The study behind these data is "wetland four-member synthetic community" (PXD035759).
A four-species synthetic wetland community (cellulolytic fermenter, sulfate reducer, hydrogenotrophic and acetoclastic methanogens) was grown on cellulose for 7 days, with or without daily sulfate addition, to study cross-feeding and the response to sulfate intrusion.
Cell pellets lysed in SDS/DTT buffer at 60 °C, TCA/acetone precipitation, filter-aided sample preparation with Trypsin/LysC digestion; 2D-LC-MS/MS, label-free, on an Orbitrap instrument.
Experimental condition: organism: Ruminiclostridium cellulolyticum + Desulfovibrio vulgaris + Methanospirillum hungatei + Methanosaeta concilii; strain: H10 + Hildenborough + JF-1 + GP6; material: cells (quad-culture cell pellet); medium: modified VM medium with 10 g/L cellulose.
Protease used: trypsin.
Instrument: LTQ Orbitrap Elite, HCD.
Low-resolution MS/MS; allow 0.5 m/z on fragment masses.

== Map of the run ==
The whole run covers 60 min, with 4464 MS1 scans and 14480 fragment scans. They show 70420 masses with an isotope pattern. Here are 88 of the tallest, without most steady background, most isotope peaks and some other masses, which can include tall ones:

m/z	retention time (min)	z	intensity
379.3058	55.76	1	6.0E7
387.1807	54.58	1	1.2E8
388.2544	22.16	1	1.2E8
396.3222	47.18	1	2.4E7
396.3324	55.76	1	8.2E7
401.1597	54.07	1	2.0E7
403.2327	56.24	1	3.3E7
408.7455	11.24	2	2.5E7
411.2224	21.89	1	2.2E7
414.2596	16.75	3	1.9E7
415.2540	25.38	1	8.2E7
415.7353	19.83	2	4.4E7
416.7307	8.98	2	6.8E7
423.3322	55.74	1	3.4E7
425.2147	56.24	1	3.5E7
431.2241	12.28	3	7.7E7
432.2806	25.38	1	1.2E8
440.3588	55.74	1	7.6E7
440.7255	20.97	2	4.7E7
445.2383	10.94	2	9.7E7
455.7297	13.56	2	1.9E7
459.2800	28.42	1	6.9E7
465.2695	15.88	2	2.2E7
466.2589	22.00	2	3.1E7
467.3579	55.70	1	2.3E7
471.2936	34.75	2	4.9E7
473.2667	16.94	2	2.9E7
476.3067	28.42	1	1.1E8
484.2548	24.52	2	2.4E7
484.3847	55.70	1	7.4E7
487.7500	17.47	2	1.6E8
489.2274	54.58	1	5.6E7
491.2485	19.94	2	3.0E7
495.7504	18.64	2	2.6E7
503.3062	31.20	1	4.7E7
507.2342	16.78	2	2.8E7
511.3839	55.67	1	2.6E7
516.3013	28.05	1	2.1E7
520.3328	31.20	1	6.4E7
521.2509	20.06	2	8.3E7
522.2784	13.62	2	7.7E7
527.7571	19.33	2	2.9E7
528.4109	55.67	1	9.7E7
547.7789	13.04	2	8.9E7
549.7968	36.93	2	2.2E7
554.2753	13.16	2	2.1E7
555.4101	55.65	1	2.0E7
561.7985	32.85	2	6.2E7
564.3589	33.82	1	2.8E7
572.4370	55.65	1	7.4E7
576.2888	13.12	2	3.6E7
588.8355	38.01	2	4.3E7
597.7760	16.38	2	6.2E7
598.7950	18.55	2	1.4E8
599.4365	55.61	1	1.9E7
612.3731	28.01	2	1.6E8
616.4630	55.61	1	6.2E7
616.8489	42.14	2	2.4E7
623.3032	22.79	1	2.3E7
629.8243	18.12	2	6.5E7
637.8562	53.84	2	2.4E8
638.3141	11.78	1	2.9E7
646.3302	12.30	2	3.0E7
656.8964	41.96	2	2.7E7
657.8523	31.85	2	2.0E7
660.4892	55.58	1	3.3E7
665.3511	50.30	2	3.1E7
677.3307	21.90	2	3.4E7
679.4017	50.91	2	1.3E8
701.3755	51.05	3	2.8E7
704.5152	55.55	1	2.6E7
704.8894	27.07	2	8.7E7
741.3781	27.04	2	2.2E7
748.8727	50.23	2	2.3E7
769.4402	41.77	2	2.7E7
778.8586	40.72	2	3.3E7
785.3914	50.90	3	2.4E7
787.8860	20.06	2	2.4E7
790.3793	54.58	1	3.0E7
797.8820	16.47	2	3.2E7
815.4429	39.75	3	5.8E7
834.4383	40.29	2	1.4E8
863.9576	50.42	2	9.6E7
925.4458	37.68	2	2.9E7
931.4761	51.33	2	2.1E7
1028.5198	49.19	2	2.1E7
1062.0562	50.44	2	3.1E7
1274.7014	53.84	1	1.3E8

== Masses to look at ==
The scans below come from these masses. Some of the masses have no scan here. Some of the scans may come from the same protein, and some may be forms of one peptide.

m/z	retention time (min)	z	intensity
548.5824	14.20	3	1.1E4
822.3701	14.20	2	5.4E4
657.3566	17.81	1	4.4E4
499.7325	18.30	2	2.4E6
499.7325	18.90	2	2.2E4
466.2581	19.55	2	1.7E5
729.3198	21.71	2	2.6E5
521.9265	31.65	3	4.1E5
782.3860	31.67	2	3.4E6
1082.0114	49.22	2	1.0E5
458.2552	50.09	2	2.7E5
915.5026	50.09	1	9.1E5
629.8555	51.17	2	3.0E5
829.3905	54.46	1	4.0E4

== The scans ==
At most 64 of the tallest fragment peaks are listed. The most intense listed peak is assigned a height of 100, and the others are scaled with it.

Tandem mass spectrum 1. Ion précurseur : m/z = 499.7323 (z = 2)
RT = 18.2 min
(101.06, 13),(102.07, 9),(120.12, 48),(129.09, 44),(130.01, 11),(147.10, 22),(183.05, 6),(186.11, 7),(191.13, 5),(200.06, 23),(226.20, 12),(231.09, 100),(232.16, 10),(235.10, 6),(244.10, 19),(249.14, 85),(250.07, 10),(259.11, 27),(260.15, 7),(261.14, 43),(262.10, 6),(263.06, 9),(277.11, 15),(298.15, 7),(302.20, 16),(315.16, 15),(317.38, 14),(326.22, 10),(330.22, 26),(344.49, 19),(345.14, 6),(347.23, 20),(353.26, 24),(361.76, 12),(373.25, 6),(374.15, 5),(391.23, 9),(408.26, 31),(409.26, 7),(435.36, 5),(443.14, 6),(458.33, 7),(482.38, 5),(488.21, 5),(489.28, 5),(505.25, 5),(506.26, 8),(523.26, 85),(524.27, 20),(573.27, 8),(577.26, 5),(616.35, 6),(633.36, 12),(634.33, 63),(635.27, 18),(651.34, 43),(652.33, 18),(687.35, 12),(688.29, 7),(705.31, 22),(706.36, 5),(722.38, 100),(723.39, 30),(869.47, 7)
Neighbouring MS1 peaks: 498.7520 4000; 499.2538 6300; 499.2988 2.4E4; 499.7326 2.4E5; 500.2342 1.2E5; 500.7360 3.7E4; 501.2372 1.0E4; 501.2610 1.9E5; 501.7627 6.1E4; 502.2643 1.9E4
What it could be:
1) EFAQDFNK [0.99]
From: Asparagine synthetase domain-containing protein (Ccel_0984, B8I986)
Assignments: {"y1": 147.10, "y2": 261.14, "y3": 408.26, "y4": 523.26, "y5": 651.34, "y5 2+": 326.22, "y6": 722.38, "y6 2+": 361.76, "y7": 869.47, "y7 2+": 435.36, "b2": 277.11, "y1-H2O": 129.09, "y2-NH3": 244.10, "y3-NH3": 391.23, "y4-H2O": 505.25, "y4-NH3": 506.26, "y5-H2O": 633.36, "y5-NH3": 634.33, "y6-NH3": 705.31, "b2-H2O": 259.11, "b3-H2O": 330.22, "b4-H2O": 458.33, "b5-H2O": 573.27, "a2": 249.14, "Imm-F": 120.12, "y3 isotope": 409.26, "y4 isotope": 524.27, "y5-NH3 isotope": 635.27, "y5 isotope": 652.33, "y6-NH3 isotope": 706.36, "y6 isotope": 723.39}

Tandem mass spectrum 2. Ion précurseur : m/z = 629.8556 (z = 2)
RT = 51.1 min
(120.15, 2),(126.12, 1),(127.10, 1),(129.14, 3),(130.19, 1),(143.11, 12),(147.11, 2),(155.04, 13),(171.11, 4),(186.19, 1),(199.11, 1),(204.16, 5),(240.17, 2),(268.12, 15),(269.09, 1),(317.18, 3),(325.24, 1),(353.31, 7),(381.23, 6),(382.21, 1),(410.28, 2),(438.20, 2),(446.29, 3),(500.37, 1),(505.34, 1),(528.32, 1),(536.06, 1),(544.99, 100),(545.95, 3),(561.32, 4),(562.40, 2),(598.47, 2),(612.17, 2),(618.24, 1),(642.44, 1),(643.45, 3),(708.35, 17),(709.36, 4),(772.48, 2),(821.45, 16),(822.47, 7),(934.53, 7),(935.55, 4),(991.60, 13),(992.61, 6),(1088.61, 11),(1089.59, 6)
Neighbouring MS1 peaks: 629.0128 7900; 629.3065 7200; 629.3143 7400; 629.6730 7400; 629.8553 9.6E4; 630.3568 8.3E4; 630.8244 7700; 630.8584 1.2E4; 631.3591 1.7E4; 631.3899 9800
What it could be:
1) GIPGLIFDELGK [0.99]
From: GerMN domain-containing protein (Ccel_1351, B8I1A7)
Assignments: {"y1": 147.11, "y2": 204.16, "y3": 317.18, "y4": 446.29, "y5": 561.32, "y6": 708.35, "y7": 821.45, "y8": 934.53, "y9": 991.60, "y10": 1088.61, "y10 2+": 544.99, "b2": 171.11, "b3": 268.12, "y1-H2O": 129.14, "a2": 143.11, "y5 isotope": 562.40, "y6 isotope": 709.36, "y7 isotope": 822.47, "y8 isotope": 935.55, "y9 isotope": 992.61, "y10 isotope": 1089.59}

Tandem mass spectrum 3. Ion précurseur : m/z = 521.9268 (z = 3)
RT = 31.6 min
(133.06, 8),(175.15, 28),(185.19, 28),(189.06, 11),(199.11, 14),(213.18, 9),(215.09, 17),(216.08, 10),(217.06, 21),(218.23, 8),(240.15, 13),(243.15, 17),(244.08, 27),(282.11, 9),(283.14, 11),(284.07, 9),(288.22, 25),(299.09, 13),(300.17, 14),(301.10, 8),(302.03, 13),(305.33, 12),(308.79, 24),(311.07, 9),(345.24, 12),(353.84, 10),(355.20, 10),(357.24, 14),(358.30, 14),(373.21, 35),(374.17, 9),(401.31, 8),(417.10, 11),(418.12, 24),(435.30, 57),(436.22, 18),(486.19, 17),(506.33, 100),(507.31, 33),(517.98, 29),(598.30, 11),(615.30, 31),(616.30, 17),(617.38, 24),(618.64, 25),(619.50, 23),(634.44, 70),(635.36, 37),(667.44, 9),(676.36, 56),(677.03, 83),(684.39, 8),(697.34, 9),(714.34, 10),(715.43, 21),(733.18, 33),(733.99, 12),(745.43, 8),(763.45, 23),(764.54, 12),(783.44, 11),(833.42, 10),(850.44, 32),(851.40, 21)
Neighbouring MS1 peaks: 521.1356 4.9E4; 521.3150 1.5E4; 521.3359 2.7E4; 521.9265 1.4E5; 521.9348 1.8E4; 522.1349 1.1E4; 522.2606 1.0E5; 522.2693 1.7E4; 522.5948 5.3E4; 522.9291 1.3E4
What it could be:
1) LENEEVSEQAFIR [0.99]
From: Asparagine synthetase domain-containing protein (Ccel_0984, B8I986)
Assignments: {"y1": 175.15, "y2": 288.22, "y3": 435.30, "y4": 506.33, "y5": 634.44, "y6": 763.45, "y7": 850.44, "b2": 243.15, "b3": 357.24, "b4": 486.19, "b5": 615.30, "b6": 714.34, "b7 2+": 401.31, "y5-NH3": 617.38, "b5-NH3": 598.30, "y3 isotope": 436.22, "y4 isotope": 507.31, "y5 isotope": 635.36, "y6 isotope": 764.54, "y7 isotope": 851.40}

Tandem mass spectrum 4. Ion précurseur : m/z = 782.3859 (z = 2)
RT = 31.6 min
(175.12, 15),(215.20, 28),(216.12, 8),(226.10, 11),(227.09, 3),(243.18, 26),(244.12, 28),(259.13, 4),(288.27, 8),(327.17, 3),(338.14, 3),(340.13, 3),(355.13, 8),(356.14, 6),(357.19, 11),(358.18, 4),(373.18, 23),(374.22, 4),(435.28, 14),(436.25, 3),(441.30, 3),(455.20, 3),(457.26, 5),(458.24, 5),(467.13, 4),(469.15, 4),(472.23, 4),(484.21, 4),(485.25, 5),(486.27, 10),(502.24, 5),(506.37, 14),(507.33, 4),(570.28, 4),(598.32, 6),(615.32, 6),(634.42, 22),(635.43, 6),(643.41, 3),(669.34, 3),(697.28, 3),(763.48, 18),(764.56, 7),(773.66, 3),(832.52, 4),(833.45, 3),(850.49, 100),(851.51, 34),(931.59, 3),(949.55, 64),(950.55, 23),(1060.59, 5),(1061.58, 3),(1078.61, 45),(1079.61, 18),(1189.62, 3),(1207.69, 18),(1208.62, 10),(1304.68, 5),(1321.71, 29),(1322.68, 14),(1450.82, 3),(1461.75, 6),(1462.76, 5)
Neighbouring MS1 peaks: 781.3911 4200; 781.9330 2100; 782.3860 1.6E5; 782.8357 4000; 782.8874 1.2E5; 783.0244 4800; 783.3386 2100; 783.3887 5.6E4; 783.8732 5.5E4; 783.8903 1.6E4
Same neutral mass as scan 3, at another charge and at about the same time. The peaks in common include scan 3's b5, y1, y2, y3, y4, y5, y6 and y7.
What it could be:
1) LENEEVSEQAFIR [0.99]
From: Asparagine synthetase domain-containing protein (Ccel_0984, B8I986)
Assignments: {"y1": 175.12, "y2": 288.27, "y3": 435.28, "y4": 506.37, "y5": 634.42, "y6": 763.48, "y7": 850.49, "y8": 949.55, "y9": 1078.61, "y10": 1207.69, "y11": 1321.71, "y12": 1450.82, "b2": 243.18, "b3": 357.19, "b4": 486.27, "b5": 615.32, "y6-H2O 2+": 373.18, "y7-H2O": 832.52, "y8-H2O": 931.59, "y9-H2O": 1060.59, "y10-H2O": 1189.62, "y11-NH3": 1304.68, "b3-NH3": 340.13, "b4-NH3": 469.15, "b5-NH3": 598.32, "b6-NH3": 697.28, "a2": 215.20, "a4": 458.24, "y3 isotope": 436.25, "y4 isotope": 507.33, "y5 isotope": 635.43, "y6 isotope": 764.56, "y7 isotope": 851.51, "y8 isotope": 950.55, "y9 isotope": 1079.61, "y10 isotope": 1208.62, "y11 isotope": 1322.68}

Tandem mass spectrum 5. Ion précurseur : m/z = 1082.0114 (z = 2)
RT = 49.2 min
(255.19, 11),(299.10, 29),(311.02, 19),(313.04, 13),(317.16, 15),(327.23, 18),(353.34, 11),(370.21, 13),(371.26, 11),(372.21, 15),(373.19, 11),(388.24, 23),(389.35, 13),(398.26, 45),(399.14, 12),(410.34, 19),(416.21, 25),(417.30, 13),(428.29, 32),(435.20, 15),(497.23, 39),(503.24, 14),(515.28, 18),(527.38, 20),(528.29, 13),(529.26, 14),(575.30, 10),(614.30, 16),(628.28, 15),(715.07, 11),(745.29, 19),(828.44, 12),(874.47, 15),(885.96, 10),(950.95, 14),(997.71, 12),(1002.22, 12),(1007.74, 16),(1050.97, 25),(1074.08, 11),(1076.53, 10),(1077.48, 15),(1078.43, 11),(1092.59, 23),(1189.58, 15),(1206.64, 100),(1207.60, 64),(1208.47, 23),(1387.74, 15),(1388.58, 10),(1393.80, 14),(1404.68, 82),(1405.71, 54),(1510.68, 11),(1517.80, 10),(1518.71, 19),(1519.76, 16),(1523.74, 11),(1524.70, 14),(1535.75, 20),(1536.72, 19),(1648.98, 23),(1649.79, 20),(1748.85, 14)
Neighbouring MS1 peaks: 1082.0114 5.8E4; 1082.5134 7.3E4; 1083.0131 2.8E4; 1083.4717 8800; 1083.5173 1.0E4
What it could be: no peptide assigned

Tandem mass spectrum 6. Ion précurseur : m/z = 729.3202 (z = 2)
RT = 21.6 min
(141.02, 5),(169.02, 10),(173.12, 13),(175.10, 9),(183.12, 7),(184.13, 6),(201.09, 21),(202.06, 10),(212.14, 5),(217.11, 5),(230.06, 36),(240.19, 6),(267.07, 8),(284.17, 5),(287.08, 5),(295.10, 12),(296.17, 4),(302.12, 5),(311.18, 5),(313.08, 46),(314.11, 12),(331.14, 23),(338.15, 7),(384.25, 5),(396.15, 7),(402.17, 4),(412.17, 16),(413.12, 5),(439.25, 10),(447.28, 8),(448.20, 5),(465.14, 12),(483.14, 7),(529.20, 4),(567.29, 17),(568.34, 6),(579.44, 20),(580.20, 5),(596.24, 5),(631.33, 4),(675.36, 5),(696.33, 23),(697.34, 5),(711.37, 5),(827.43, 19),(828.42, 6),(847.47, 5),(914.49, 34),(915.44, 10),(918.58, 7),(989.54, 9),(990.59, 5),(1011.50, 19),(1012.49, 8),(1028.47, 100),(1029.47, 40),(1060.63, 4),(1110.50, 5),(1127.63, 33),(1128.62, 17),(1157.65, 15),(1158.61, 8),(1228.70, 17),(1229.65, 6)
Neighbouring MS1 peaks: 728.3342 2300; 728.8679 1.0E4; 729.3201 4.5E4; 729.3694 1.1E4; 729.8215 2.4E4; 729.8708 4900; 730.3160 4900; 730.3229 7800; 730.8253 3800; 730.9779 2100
What it could be:
1) NDTVNSMEQTYR [0.99]
From: Glycoside hydrolase family 18 (Ccel_1550, B8I276)
Assignments: {"y1": 175.10, "y2": 338.15, "y3": 439.25, "y4": 567.29, "y5": 696.33, "y6": 827.43, "y7": 914.49, "y8": 1028.47, "y9": 1127.63, "y10": 1228.70, "b2": 230.06, "b3": 331.14, "b6": 631.33, "y8-NH3": 1011.50, "y9-NH3": 1110.50, "b2-H2O": 212.14, "b3-H2O": 313.08, "b4-H2O": 412.17, "a4": 402.17, "y4 isotope": 568.34, "y5 isotope": 697.34, "y6 isotope": 828.42, "y7 isotope": 915.44, "y8-NH3 isotope": 1012.49, "y8 isotope": 1029.47, "y9 isotope": 1128.62, "y10 isotope": 1229.65}

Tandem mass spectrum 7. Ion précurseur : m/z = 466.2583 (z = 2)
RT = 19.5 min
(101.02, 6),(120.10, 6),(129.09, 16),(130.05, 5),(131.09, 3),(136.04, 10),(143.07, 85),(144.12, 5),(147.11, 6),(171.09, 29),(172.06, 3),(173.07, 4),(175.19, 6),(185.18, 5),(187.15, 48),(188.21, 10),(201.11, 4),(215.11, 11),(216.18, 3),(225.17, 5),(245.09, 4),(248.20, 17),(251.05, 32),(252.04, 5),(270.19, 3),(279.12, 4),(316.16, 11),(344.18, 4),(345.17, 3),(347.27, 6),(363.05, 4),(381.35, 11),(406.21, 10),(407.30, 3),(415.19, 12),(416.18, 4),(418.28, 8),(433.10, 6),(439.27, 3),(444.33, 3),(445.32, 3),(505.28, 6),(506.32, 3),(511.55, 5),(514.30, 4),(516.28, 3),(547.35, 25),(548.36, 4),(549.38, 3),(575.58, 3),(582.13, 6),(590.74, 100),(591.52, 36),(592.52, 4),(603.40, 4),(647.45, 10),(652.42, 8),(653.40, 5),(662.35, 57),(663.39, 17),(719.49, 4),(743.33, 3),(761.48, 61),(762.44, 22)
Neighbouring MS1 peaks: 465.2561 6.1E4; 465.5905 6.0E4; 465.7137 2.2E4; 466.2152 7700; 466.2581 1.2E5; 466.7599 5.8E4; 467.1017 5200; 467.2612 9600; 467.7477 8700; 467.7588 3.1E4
What it could be:
1) GLVDEAVTK [0.99]
From: GerMN domain-containing protein (Ccel_1351, B8I1A7)
Assignments: {"y1": 147.11, "y2": 248.20, "y3": 347.27, "y4": 418.28, "y5": 547.35, "y6": 662.35, "y7": 761.48, "y7 2+": 381.35, "b2": 171.09, "b3": 270.19, "b5": 514.30, "y1-H2O": 129.09, "y7-H2O": 743.33, "a2": 143.07, "y5 isotope": 548.36, "y6 isotope": 663.39, "y7 isotope": 762.44}

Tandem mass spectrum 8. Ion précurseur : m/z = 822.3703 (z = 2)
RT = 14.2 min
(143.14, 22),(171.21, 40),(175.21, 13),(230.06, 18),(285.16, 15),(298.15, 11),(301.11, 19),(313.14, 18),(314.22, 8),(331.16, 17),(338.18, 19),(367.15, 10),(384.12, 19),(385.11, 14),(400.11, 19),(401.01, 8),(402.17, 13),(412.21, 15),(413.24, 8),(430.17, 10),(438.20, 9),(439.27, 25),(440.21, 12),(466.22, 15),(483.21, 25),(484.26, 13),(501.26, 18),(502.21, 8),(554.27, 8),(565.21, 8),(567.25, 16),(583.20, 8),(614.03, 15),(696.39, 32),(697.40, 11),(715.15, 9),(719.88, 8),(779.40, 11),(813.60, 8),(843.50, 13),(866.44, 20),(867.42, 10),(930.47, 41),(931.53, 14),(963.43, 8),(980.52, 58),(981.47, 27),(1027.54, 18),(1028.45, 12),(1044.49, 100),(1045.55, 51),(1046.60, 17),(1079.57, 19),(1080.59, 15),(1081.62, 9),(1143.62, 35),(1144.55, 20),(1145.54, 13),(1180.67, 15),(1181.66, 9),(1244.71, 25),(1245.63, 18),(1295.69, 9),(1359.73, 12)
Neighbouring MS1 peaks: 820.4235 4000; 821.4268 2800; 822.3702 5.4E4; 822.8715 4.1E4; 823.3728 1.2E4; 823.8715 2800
Relative to scan 6, the neutral mass is about 186.10 Da heavier. The peaks in common include that scan's y1, y2, y3, y4 and y5.
What it could be:
1) VANDTVNSM(+15.99)EQTYR [0.99]
From: Glycoside hydrolase family 18 (Ccel_1550, B8I276)
Assignments: {"y1": 175.21, "y2": 338.18, "y3": 439.27, "y4": 567.25, "y5": 696.39, "y6": 843.50, "y7": 930.47, "y8": 1044.49, "y9": 1143.62, "y10": 1244.71, "y11": 1359.73, "b2": 171.21, "b3": 285.16, "b4": 400.11, "b5": 501.26, "b5-H2O": 483.21, "b6-NH3": 583.20, "a2": 143.14, "parent-H2O 2+": 813.60, "b5 isotope": 502.21, "y7 isotope": 931.53, "y8 isotope": 1045.55, "y9 isotope": 1144.55, "y10 isotope": 1245.63}

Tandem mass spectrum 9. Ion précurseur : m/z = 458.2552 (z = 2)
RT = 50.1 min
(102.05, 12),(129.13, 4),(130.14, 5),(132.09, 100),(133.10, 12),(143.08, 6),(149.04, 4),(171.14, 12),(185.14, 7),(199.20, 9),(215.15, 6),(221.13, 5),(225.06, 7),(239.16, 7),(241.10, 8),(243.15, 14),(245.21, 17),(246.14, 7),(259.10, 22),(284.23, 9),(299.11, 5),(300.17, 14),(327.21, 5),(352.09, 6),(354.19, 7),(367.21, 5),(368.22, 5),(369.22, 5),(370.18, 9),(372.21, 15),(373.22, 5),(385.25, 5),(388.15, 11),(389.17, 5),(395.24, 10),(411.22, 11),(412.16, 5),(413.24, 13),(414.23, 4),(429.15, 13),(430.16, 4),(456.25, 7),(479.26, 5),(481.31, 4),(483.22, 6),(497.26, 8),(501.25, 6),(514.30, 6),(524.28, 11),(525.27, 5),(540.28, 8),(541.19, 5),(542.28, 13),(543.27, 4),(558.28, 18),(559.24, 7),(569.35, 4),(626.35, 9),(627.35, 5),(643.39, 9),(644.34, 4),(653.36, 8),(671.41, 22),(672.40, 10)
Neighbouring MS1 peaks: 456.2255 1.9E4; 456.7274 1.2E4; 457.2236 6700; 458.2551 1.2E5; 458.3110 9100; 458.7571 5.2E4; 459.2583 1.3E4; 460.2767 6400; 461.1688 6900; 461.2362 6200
What it could be:
1) IGLEEELL [0.90]
From: Asparagine synthetase domain-containing protein (Ccel_0984, B8I986)
Assignments: {"y1": 132.09, "y2": 245.21, "b2": 171.14, "b3": 284.23, "b4": 413.24, "b5": 542.28, "b6": 671.41, "b4-H2O": 395.24, "b5-H2O": 524.28, "b6-H2O": 653.36, "a2": 143.08, "a4": 385.25, "a5": 514.30, "a6": 643.39, "b4 isotope": 414.23, "b5-H2O isotope": 525.27, "b5 isotope": 543.27, "b6 isotope": 672.40}

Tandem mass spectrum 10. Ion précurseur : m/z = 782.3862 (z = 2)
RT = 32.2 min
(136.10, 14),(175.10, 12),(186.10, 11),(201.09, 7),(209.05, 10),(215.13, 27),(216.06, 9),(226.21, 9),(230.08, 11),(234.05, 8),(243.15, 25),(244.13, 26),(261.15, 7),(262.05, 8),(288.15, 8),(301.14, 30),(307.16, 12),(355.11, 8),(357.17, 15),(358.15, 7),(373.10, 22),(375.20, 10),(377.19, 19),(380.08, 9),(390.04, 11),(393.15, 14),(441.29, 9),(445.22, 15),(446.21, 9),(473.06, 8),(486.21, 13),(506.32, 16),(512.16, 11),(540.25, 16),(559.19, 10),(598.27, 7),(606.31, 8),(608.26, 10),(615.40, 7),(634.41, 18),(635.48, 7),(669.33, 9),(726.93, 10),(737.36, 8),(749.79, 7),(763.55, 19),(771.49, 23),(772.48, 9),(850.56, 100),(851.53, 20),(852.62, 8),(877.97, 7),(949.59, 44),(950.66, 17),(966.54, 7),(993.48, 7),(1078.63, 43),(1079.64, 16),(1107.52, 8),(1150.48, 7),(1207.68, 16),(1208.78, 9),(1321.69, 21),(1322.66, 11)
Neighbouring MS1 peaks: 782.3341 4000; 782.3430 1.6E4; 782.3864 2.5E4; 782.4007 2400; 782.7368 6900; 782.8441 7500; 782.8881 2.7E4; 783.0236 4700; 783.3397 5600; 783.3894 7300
Same precursor as scan 4. The peaks in common include that scan's y4, y5, y6, y7, y8, y9, y10 and y11.
What it could be:
1) LENEEVSEQAFIR [0.99]
From: Asparagine synthetase domain-containing protein (Ccel_0984, B8I986)
Assignments: {"y1": 175.10, "y2": 288.15, "y4": 506.32, "y5": 634.41, "y6": 763.55, "y7": 850.56, "y8": 949.59, "y9": 1078.63, "y10": 1207.68, "y11": 1321.69, "b2": 243.15, "b3": 357.17, "b4": 486.21, "b5": 615.40, "b5-NH3": 598.27, "a2": 215.13, "y5 isotope": 635.48, "y7 isotope": 851.53, "y8 isotope": 950.66, "y9 isotope": 1079.64, "y10 isotope": 1208.78, "y11 isotope": 1322.66}

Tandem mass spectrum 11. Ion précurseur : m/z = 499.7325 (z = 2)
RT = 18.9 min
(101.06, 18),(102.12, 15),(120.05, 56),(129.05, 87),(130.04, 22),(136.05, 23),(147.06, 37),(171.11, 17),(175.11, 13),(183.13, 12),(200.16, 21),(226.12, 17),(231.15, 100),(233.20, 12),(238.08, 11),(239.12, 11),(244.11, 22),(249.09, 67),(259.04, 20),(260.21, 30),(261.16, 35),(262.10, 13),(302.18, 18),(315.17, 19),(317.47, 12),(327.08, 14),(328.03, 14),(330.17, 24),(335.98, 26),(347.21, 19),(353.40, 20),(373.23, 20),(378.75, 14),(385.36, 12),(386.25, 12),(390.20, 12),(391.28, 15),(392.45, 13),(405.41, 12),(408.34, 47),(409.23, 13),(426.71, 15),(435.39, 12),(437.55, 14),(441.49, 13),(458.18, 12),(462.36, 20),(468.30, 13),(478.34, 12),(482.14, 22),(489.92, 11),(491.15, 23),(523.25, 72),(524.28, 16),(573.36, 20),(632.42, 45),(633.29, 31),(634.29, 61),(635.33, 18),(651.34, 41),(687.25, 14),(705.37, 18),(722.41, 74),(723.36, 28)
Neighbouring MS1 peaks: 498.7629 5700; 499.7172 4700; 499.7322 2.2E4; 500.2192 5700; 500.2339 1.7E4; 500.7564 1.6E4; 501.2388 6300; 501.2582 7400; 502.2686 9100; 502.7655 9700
The same precursor as scan 1. Shared peaks include scan 1's y1, y2, y3, y4, y5, y6 and y7 2+.
What it could be:
1) EFAQDFNK [0.99]
From: Asparagine synthetase domain-containing protein (Ccel_0984, B8I986)
Assignments: {"y1": 147.06, "y2": 261.16, "y3": 408.34, "y4": 523.25, "y5": 651.34, "y6": 722.41, "y7 2+": 435.39, "y1-H2O": 129.05, "y2-NH3": 244.11, "y3-H2O": 390.20, "y6-NH3": 705.37, "b2-H2O": 259.04, "b3-H2O": 330.17, "b4-H2O": 458.18, "a2": 249.09, "Imm-F": 120.05, "y3 isotope": 409.23, "y4 isotope": 524.28, "y6 isotope": 723.36}

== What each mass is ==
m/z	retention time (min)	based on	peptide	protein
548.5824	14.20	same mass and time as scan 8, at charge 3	VANDTVNSM(+15.99)EQTYR	Glycoside hydrolase family 18 (B8I276)
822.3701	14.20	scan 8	VANDTVNSM(+15.99)EQTYR	Glycoside hydrolase family 18 (B8I276)
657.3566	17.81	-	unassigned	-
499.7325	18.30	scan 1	EFAQDFNK	Asparagine synthetase domain-containing protein (B8I986)
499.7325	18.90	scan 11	EFAQDFNK	Asparagine synthetase domain-containing protein (B8I986)
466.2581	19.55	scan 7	GLVDEAVTK	GerMN domain-containing protein (B8I1A7)
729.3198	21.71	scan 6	NDTVNSMEQTYR	Glycoside hydrolase family 18 (B8I276)
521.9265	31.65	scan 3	LENEEVSEQAFIR	Asparagine synthetase domain-containing protein (B8I986)
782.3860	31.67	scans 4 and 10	LENEEVSEQAFIR	Asparagine synthetase domain-containing protein (B8I986)
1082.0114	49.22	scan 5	unassigned	-
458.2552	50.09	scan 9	IGLEEELL	Asparagine synthetase domain-containing protein (B8I986)
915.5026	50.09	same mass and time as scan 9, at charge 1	IGLEEELL	Asparagine synthetase domain-containing protein (B8I986)
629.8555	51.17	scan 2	GIPGLIFDELGK	GerMN domain-containing protein (B8I1A7)
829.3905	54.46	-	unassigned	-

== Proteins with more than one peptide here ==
- Scans 1, 3, 4, 9, 10 and 11: 3 peptides of Asparagine synthetase domain-containing protein (Ccel_0984, B8I986). These scans cover residues 157-169, 280-287 and 322-329 of its 329 residues.
- Scans 2 and 7: 2 peptides of GerMN domain-containing protein (Ccel_1351, B8I1A7). These scans cover residues 144-152 and 289-300 of its 397 residues.
- Scans 6 and 8: 2 peptides of Glycoside hydrolase family 18 (Ccel_1550, B8I276). These scans cover residues 24-37 of its 482 residues.